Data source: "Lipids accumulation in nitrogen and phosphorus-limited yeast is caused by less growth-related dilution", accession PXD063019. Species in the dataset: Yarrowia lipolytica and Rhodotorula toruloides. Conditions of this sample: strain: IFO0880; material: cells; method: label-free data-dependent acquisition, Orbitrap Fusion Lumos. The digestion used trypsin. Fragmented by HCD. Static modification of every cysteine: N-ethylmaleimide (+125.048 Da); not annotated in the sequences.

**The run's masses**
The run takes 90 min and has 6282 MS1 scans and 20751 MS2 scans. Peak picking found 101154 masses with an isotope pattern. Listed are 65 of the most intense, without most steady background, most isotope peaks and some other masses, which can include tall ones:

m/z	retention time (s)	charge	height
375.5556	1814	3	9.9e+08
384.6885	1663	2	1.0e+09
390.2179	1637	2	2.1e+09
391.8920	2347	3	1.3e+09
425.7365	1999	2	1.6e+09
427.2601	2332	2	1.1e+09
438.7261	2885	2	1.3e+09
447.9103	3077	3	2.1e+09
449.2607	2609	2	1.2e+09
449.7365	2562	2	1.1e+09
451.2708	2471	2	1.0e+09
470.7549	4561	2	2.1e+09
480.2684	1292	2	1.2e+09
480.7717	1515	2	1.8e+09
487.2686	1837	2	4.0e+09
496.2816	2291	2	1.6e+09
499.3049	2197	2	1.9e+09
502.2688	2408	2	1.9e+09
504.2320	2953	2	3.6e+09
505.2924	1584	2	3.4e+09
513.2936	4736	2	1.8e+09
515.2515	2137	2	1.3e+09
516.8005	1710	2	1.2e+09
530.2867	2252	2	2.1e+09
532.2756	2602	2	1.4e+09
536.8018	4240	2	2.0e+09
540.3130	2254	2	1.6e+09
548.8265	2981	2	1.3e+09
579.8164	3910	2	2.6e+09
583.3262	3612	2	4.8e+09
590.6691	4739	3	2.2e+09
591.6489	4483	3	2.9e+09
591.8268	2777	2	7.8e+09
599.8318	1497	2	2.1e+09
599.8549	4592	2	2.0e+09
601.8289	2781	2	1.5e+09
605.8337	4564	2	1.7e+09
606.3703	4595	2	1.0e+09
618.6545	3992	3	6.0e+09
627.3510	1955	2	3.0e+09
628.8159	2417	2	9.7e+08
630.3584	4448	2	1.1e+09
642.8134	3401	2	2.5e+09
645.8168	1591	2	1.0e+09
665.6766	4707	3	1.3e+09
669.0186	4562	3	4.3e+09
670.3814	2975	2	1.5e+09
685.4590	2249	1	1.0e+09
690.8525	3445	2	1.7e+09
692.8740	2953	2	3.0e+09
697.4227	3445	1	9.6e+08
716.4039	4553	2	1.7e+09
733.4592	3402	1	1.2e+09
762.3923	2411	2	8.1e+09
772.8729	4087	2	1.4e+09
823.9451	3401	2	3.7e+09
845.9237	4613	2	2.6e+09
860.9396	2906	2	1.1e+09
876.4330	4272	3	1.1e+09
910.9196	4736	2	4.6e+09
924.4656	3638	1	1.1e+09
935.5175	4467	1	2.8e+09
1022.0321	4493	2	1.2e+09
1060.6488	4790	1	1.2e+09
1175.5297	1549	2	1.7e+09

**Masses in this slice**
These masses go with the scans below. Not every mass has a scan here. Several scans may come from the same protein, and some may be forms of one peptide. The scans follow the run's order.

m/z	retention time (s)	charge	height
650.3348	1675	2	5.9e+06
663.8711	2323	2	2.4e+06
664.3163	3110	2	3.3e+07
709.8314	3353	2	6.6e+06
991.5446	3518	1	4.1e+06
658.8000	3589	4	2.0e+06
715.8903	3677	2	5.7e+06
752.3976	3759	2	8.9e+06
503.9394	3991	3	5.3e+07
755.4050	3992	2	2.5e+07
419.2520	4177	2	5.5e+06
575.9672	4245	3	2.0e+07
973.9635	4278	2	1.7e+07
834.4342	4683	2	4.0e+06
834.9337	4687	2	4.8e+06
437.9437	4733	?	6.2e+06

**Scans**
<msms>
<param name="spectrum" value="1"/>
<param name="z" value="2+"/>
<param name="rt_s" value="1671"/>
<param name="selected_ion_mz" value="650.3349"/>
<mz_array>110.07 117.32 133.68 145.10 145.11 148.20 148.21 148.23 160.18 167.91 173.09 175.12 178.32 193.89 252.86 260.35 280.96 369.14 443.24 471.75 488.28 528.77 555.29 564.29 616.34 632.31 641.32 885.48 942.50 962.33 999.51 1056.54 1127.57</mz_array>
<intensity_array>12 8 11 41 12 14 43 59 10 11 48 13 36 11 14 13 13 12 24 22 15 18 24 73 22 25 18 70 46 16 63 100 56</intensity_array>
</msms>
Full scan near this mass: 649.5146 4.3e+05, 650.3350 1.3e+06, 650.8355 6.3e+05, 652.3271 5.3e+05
Putative peptide: TAAGGGPTAQEALR
Posterior probability: 0.99
Assignments: y11 at 1056.54, y12^2 at 564.29, y8 at 885.48, y10 at 999.51, y12 at 1127.57, b2 at 173.09, y9 at 942.50, a2 at 145.10, y12-H2O^2 at 555.29, y8^2 at 443.24, y9^2 at 471.75, y5 at 616.34, y11^2 at 528.77, prec-H2O^2 at 641.32, y4 at 488.28, y1 at 175.12

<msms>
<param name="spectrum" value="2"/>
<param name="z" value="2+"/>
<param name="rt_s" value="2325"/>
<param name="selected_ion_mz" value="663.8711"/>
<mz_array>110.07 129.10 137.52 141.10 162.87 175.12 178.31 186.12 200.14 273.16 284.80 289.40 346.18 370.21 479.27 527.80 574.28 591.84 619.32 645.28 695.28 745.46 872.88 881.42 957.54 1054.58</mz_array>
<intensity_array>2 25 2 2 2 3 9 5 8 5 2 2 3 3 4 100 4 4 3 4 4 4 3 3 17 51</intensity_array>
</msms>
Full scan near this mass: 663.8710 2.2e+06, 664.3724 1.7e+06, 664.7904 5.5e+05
Putative peptide: unidentified

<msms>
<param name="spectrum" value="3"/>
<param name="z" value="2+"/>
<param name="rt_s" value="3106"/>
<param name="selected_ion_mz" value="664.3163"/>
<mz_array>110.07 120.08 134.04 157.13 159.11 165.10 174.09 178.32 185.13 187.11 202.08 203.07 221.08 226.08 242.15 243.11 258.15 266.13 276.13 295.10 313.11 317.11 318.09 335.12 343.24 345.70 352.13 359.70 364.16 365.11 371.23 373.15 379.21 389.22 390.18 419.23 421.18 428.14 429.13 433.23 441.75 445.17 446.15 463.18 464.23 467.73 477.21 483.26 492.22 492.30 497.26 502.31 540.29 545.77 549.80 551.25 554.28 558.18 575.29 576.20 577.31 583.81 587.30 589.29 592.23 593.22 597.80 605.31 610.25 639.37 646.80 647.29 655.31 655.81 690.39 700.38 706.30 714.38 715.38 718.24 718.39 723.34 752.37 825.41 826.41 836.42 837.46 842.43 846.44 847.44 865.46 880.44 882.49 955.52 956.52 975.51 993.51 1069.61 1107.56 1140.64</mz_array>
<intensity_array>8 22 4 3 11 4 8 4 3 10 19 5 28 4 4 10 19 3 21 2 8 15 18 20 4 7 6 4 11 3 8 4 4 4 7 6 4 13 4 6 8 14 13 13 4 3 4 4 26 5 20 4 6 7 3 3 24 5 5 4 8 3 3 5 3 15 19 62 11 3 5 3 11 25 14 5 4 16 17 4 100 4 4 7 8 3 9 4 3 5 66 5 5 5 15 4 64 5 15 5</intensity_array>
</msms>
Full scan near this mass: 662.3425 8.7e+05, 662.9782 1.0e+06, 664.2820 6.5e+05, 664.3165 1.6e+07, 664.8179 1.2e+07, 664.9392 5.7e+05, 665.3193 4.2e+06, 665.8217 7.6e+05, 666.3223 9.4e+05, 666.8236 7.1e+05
Putative peptide: PEHGALLFQNSD
Posterior probability: 0.99
Assignments: b7 at 718.39, b8 at 865.46, b9 at 993.51, b6 at 605.31, y2 at 221.08, b5 at 492.22, prec-NH3^2 at 655.81, b10^2 at 554.28, Imm-F at 120.08, internal FQ at 276.13, y3 at 335.12, b9^2 at 497.26, b11^2 at 597.80, internal NS at 202.08, y3-NH3 at 318.09, y5-NH3 at 593.22, b10 at 1107.56, y3-H2O at 317.11, a7 at 690.39, y4-H2O at 445.17, y4-NH3 at 446.15, y4 at 463.18, y5 at 610.25, b3 at 364.16, prec-H2O^2 at 655.31, internal QN at 243.11, a8 at 837.46, a6 at 577.31, internal NS-CO at 174.09, Imm-H at 110.07, b10-NH3^2 at 545.77, internal FQN at 390.18, b8^2 at 433.23, b7-H2O at 700.38, b11-NH3^2 at 589.29, b8-H2O at 847.44, y2-H2O at 203.07, a5 at 464.23, b7^2 at 359.70, internal HGAL at 379.21, y6-NH3 at 706.30, internal LFQ at 389.22, internal GAL at 242.15, y1 at 134.04, b4 at 421.18, internal LLFQ at 502.31, b9-H2O at 975.51, internal FQNS at 477.21, internal AL at 185.13, internal AL-CO at 157.13, b6-H2O at 587.30, y5-H2O at 592.23, internal HGA at 266.13, y7 at 836.42

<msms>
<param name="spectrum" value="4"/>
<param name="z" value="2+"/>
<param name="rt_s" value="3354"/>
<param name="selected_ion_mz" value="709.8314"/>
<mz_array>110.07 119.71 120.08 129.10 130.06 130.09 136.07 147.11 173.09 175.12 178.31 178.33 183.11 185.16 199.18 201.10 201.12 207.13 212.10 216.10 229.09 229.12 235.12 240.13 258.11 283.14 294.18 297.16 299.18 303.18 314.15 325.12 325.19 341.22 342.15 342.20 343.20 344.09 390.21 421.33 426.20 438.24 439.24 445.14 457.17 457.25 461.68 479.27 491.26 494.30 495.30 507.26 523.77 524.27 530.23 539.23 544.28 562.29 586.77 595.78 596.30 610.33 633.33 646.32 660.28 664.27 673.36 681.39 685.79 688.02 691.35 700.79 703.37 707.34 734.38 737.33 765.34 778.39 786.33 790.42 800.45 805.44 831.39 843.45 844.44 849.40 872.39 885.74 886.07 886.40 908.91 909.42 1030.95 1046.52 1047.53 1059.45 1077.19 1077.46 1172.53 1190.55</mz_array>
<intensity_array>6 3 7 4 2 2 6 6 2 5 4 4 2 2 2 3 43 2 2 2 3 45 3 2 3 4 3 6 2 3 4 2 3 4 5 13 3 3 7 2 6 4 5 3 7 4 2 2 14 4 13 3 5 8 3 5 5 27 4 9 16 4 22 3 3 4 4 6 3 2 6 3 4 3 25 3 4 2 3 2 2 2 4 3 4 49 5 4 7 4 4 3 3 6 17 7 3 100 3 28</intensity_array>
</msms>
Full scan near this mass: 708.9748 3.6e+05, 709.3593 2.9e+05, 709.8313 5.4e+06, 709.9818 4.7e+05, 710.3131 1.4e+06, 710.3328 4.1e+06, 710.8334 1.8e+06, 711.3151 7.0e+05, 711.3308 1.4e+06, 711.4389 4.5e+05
Putative peptide: DLLCDTAATSQR
Posterior probability: 0.99
Assignments: y9 at 1077.46, y8 at 849.40, b2 at 229.12, a2 at 201.12, y10 at 1190.55, y5 at 562.29, y7 at 734.38, y6 at 633.33, y4 at 491.26, b3 at 342.20, y10^2 at 595.78, y3 at 390.21, internal LCD at 457.17, y9-H2O at 1059.45, y1 at 175.12, y9^2 at 539.23, internal LC at 342.15, y5-H2O at 544.28, internal LC-CO at 314.15, y8-H2O at 831.39, y10-H2O^2 at 586.77, internal CDT at 445.14, y10-H2O at 1172.53, y9-H2O^2 at 530.23, internal CD at 344.09, y2 at 303.18, b6 at 786.33, internal SQ at 216.10, internal TA at 173.09

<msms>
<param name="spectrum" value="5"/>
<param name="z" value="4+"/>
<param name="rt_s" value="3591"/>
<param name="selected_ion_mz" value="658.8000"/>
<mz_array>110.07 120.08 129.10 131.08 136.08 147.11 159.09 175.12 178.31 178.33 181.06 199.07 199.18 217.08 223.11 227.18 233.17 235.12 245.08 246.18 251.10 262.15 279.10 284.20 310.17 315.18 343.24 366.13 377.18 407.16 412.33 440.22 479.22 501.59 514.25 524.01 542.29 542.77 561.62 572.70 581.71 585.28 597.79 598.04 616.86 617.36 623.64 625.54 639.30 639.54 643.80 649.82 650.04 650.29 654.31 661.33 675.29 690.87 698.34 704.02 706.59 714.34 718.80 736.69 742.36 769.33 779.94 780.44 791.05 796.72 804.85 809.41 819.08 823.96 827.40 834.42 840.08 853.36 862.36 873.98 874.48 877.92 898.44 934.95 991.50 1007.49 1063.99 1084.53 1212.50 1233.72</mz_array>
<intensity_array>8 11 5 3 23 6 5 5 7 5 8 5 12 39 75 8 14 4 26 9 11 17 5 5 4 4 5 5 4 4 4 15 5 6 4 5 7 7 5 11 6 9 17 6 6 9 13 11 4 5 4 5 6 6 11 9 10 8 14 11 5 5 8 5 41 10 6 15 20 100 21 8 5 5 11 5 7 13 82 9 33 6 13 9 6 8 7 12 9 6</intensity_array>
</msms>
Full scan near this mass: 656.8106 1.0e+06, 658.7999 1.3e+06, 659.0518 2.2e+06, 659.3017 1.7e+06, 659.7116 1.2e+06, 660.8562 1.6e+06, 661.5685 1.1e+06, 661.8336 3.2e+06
Putative peptide: DEYDQINHDLAPHWALEAHDSR
Posterior probability: 0.99
Assignments: y20^3 at 796.72, y19^3 at 742.36, a2 at 217.08, b2 at 245.08, Imm-Y at 136.08, y20^4 at 597.79, y2 at 262.15, y11^3 at 440.22, y8 at 898.44, y16^3 at 623.64, y9 at 1084.53, y7 at 827.40, y18^3 at 704.02, prec-H2O^4 at 654.31, y5 at 585.28, y17^3 at 661.33, y16^2 at 934.95, Imm-H at 110.07, y14^2 at 809.41, y9^2 at 542.77, y17^2 at 991.50, y20^4 isotope at 598.04, y15^2 at 877.92, y13^3 at 501.59, y1 at 175.12, Imm-W at 159.09, y3 at 377.18, internal YDQ at 407.16, y4 at 514.25

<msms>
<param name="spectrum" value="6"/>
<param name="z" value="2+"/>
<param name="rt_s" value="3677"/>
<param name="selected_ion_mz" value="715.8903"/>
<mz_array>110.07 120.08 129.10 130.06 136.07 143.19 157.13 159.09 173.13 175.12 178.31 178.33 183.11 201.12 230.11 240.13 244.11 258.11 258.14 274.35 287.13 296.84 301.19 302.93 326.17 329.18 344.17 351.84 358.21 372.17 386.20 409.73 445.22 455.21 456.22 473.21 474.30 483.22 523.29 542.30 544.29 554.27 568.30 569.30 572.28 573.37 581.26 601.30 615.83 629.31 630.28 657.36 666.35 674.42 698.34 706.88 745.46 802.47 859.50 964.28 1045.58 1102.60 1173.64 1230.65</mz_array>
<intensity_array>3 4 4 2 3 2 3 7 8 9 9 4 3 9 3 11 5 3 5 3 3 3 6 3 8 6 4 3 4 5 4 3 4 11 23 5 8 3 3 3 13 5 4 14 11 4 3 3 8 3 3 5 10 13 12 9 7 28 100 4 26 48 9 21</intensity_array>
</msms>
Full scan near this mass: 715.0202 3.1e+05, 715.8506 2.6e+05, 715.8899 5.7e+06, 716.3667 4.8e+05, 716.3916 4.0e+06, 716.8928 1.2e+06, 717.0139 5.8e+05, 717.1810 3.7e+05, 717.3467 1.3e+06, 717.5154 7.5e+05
Putative peptide: VTGAGWGGATVSLVR
Posterior probability: 0.99
Assignments: y9 at 859.50, y11 at 1102.60, y8 at 802.47, y10 at 1045.58, y13 at 1230.65, y6 at 674.42, a6 at 544.29, b3-H2O at 240.13, b6 at 572.28, y14^2 at 666.35, y12 at 1173.64, b2 at 201.12, y1 at 175.12, prec-H2O^2 at 706.88, y4 at 474.30, y13^2 at 615.83, a2 at 173.13, y7 at 745.46, Imm-W at 159.09, b4 at 329.18, a4 at 301.19, b6-H2O at 554.27, internal GAGW at 372.17, y14-H2O^2 at 657.36, internal GW at 244.11, b3 at 258.14, b5 at 386.20, y5 at 573.37, a5 at 358.21, b7 at 629.31, internal TGAG at 287.13, internal TGA at 230.11, y10^2 at 523.29, b2-H2O at 183.11

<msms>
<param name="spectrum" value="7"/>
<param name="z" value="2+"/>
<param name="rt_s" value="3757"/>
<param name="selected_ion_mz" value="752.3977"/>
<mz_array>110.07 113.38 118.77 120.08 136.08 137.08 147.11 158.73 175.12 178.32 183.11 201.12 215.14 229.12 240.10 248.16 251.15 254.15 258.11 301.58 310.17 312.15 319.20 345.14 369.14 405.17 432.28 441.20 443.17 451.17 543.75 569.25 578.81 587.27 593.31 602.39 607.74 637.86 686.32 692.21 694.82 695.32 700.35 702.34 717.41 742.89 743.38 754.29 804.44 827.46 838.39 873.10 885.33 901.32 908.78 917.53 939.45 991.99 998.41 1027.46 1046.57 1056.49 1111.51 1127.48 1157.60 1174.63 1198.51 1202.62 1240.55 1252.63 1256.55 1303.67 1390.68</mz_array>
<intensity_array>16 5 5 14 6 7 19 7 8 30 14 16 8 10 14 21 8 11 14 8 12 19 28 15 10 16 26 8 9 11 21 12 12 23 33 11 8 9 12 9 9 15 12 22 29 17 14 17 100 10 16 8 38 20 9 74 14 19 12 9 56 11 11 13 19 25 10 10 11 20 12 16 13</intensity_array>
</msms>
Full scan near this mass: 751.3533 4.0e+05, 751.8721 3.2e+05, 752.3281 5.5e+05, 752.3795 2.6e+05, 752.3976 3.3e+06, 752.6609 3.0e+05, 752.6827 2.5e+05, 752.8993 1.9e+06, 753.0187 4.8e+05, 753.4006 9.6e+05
Putative peptide: LSEQELSDAVLATK
Posterior probability: 0.99
Assignments: y8 at 804.44, y9 at 917.53, y10 at 1046.57, y7 at 717.41, y3 at 319.20, y4 at 432.28, y11 at 1174.63, b5 at 587.27, y2 at 248.16, y1 at 147.11, b3-H2O at 312.15, y11-NH3 at 1157.60, b2 at 201.12, y12 at 1303.67, internal SEQ at 345.14, internal EQ-H2O at 240.10, internal EQ at 258.11, prec-H2O^2 at 743.38, b2-H2O at 183.11, y11-H2O^2 at 578.81, b6 at 700.35, b5-H2O at 569.25, y6 at 602.39, b4-NH3 at 441.20

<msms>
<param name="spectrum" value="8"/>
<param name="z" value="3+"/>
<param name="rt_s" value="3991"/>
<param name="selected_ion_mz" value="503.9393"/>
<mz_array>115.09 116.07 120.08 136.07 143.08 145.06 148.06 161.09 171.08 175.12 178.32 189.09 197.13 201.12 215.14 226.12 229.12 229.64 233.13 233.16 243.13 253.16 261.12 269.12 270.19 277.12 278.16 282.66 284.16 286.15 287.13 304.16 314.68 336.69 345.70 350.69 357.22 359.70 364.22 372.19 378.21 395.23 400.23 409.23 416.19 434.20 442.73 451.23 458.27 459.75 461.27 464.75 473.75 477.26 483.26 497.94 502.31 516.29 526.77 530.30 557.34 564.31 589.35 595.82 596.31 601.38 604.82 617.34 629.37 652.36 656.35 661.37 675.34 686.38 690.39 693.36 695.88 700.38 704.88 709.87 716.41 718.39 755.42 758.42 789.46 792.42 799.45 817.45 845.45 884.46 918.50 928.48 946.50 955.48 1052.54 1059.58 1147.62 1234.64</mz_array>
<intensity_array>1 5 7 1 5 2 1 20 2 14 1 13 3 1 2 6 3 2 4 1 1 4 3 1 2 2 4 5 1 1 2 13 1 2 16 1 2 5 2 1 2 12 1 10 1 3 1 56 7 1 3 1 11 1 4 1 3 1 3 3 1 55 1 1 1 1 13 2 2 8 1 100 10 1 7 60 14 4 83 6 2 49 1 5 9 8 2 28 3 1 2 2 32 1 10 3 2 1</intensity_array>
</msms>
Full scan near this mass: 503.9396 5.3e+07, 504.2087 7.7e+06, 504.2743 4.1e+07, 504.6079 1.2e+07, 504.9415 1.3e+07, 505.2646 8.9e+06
Putative peptide: TSLRPYVELFER
Posterior probability: 0.99
Assignments: y10^2 at 661.37, y11^2 at 704.88, y5 at 693.36, y3 at 451.23, y4 at 564.31, b6 at 718.39, b8 at 946.50, b7 at 817.45, a2 at 161.09, y1 at 175.12, y11-H2O^2 at 695.88, y9^2 at 604.82, b2 at 189.09, y2 at 304.16, b8^2 at 473.75, y5-H2O at 675.34, b7^2 at 409.23, y8 at 1052.54, a7 at 789.46, y6 at 792.42, y10-H2O^2 at 652.36, Imm-F at 120.08, a6 at 690.39, b4 at 458.27, y3^2 at 226.12, b6^2 at 359.70, y4^2 at 282.66, b5^2 at 278.16, b6-H2O at 700.38, internal PY-CO at 233.13, b9 at 1059.58, internal PY at 261.12, y3-NH3 at 434.20, b9^2 at 530.30, y8^2 at 526.77, internal VE at 229.12, b7-H2O at 799.45, b8-H2O at 928.48, internal LR at 270.19, a8 at 918.50, internal SLR at 357.22, b4^2 at 229.64, internal EL-CO at 215.14, internal FE at 277.12, y2-NH3 at 287.13, b2-H2O at 171.08, y9-NH3^2 at 596.31, y7 at 955.48, b7-H2O^2 at 400.23, b6-H2O^2 at 350.69, internal RPYV at 516.29, prec-H2O^3 at 497.94, y9-H2O^2 at 595.82, Imm-Y at 136.07, b3-H2O at 284.16, internal SL at 201.12, b8-H2O^2 at 464.75, y2-H2O at 286.15, internal EL at 243.13

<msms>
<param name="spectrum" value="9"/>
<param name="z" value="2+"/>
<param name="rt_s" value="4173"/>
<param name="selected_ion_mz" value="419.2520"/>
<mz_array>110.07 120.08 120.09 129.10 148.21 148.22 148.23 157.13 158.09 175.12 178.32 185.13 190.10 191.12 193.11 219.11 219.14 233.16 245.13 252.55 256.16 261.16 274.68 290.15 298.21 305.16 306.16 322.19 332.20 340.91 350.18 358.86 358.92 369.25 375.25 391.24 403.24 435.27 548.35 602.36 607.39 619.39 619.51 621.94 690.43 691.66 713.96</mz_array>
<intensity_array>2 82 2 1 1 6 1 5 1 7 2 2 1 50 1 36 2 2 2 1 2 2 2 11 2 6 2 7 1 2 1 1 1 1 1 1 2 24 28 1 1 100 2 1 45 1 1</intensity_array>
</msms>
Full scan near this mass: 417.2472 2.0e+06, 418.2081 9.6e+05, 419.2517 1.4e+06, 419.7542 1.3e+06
Putative peptide: FAALLFR
Posterior probability: 0.98
Assignments: y5 at 619.39, Imm-F at 120.08, a2 at 191.12, y6 at 690.43, b2 at 219.11, y4 at 548.35, y3 at 435.27, b3 at 290.15, y1 at 175.12, y2 at 322.19, y2-NH3 at 305.16, internal AL-CO at 157.13, internal AL at 185.13, internal ALL at 298.21, y4^2 at 274.68, internal AAL at 256.16, internal LF at 261.16, b4 at 403.24, internal LF-CO at 233.16, y5-NH3 at 602.36, y1-NH3 at 158.09, internal AALL at 369.25

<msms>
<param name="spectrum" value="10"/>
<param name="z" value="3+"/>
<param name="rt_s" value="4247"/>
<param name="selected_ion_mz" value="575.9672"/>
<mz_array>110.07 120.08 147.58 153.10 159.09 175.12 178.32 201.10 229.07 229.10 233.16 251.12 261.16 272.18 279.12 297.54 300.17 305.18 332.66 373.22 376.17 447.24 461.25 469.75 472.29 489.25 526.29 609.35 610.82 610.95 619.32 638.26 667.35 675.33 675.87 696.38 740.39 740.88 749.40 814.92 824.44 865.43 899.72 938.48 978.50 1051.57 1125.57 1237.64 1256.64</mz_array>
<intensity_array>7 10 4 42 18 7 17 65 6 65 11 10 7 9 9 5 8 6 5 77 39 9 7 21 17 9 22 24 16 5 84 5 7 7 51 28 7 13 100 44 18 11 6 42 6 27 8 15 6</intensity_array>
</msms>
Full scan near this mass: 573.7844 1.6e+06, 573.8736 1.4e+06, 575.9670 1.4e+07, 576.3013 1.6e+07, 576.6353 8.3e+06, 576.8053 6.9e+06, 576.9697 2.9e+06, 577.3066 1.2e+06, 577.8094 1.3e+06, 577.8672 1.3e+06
Putative peptide: PMFLWLNQSHVPTR
Posterior probability: 0.99
Assignments: y12^2 at 749.40, y10^2 at 619.32, y3 at 373.22, a2 at 201.10, b2 at 229.10, y11^2 at 675.87, y13^2 at 814.92, y8 at 938.48, b3 at 376.17, y6 at 696.38, y9 at 1051.57, y5 at 609.35, y9^2 at 526.29, y8^2 at 469.75, Imm-W at 159.09, y7 at 824.44, y4 at 472.29, y10 at 1237.64, y12-NH3^2 at 740.88, internal FL-CO at 233.16, internal MF-CO at 251.12, Imm-F at 120.08, internal LW-CO at 272.18, b4 at 489.25, internal MF at 279.12, internal FLW at 447.24, internal LW at 300.17, Imm-H at 110.07, y11-NH3^2 at 667.35, b5 at 675.33, y1 at 175.12, y12-H2O^2 at 740.39, internal FL at 261.16, y5^2 at 305.18

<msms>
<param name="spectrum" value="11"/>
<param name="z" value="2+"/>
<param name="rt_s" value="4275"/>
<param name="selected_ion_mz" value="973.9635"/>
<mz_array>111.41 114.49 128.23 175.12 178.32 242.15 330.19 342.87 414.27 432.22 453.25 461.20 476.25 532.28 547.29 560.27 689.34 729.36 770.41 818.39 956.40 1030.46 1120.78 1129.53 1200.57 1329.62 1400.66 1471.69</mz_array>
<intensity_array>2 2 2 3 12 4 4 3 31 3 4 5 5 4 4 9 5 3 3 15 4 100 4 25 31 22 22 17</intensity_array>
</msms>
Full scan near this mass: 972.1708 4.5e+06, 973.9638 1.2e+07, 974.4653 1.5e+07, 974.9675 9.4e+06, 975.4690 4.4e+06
Putative peptide: FSLQAAEAVPDEAWQER
Posterior probability: 0.99
Assignments: y8 at 1030.46, y10 at 1200.57, b11 at 1129.53, y12 at 1400.66, b13 at 1329.62, y13 at 1471.69, y6 at 818.39, b4 at 476.25, y5 at 689.34, b5 at 547.29, internal LQ at 242.15, b3-H2O at 330.19, y3 at 432.22, b7-H2O at 729.36, y1 at 175.12

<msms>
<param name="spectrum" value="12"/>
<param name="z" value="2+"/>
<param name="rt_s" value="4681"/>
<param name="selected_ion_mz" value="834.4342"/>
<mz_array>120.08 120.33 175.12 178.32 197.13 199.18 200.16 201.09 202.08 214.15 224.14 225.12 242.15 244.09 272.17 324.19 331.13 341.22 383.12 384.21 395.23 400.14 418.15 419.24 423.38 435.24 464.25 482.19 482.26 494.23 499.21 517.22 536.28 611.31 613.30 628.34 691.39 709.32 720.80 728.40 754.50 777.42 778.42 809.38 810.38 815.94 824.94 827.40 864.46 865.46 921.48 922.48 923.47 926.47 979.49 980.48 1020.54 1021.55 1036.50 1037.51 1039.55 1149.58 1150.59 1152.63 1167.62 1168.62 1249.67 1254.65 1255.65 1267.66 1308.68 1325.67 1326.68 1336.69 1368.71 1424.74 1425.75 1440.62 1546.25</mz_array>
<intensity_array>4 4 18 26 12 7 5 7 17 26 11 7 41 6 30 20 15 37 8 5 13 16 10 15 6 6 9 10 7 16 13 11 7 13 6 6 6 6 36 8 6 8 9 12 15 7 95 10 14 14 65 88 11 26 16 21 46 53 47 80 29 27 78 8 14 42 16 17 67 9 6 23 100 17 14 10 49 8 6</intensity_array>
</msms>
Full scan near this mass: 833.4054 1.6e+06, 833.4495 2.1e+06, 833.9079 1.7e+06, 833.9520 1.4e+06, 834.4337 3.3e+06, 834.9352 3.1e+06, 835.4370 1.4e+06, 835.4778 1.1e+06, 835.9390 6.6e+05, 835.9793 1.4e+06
Putative peptide: EAVTDIIVQYTYPR
Posterior probability: 0.99
Assignments: y8-H2O at 1021.55, y2 at 272.17, y8 at 1039.55, y7 at 926.47, y1 at 175.12, y11 at 1368.71, y6 at 827.40, y10 at 1267.66, y9 at 1152.63, b2 at 201.09, y4 at 536.28, y3 at 435.24
Probably mixed in: QLVASFVGSSSIAFPR, charge 2, m/z 833.45; its peaks: b2 at 242.15, b3 at 341.22, y3 at 419.24, y7 at 777.42, y8 at 864.46, y9 at 921.48, y10 at 1020.54, y11 at 1167.62, y12 at 1254.65, y13 at 1325.67

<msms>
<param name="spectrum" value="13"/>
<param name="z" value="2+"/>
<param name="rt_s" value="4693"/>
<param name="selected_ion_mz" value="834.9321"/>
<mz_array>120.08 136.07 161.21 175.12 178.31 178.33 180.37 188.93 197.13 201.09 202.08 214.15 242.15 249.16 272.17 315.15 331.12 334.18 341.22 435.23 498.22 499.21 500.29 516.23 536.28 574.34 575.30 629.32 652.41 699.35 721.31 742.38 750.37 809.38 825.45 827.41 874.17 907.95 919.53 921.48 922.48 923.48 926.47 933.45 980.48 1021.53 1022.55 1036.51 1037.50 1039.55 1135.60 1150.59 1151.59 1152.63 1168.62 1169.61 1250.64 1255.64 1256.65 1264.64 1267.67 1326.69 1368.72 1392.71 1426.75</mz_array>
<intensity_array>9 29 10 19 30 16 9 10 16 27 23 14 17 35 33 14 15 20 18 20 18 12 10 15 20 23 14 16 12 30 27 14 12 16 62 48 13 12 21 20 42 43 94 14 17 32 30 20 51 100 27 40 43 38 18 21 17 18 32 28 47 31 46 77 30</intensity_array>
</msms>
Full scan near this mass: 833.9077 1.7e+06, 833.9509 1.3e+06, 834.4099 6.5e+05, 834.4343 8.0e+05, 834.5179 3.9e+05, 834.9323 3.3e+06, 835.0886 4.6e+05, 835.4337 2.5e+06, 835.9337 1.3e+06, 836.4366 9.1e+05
Putative peptide: EAVTDIIVQYTYPR as its M+1 isotope
Posterior probability: 0.99
Assignments: y8 at 1039.55, y7 at 926.47, prec-H2O^2 at 825.45, y6 at 827.41, y10 at 1267.67, y11 at 1368.72, y9 at 1152.63, y2 at 272.17, y8-H2O at 1021.53, y5 at 699.35, Imm-Y at 136.07, y9-NH3 at 1135.60, b2 at 201.09, y4 at 536.28, y3 at 435.23, y1 at 175.12, internal IVQ at 341.22, b5-H2O at 498.22, y10-NH3 at 1250.64, b6 at 629.32, b5 at 516.23, b7 at 742.38

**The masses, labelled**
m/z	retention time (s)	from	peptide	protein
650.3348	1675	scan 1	TAAGGGPTAQEALR	Glycosyltransferase family 90 protein (A0A2T0A023)
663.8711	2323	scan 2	unknown	-
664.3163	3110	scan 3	PEHGALLFQNSD	Galactokinase (A0A2T0AAD8)
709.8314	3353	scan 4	DLLCDTAATSQR	Galactokinase (A0A2T0AAD8)
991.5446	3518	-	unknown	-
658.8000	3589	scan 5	DEYDQINHDLAPHWALEAHDSR	Glycosyltransferase family 90 protein (A0A2T0A023)
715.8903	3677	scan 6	VTGAGWGGATVSLVR	Galactokinase (A0A2T0AAD8)
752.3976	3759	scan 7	LSEQELSDAVLATK	Galactokinase (A0A2T0AAD8)
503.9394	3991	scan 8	TSLRPYVELFER	DNA primase (A0A0K3CSN8)
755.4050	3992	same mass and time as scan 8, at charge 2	TSLRPYVELFER	DNA primase (A0A0K3CSN8)
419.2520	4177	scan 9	FAALLFR	Glycosyltransferase family 90 protein (A0A2T0A023)
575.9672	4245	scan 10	PMFLWLNQSHVPTR	DNA primase (A0A0K3CSN8)
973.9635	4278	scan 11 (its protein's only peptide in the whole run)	FSLQAAEAVPDEAWQER	RNA helicase (A0A0K3C944) (rests on one peptide)
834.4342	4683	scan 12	EAVTDIIVQYTYPR	DNA primase (A0A0K3CSN8)
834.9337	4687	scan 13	EAVTDIIVQYTYPR as its M+1 isotope	DNA primase (A0A0K3CSN8)
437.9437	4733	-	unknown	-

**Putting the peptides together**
- Scans 1, 5 and 9: 3 peptides of Glycosyltransferase family 90 protein (AAT19DRAFT_10214, A0A2T0A023). These scans cover residues 83-96, 98-104 and 268-289 of its 741 residues.
- Scans 3, 4, 6 and 7: 4 peptides of Galactokinase (AAT19DRAFT_13990, A0A2T0AAD8). These scans cover residues 481-492, 586-600 and 623-648 of its 648 residues.
- Scans 8, 10, 12 and 13: 3 peptides of DNA primase (FGENESH: predicted gene_18.57, A0A0K3CSN8). These scans cover residues 64-77, 336-349 and 418-429 of its 452 residues.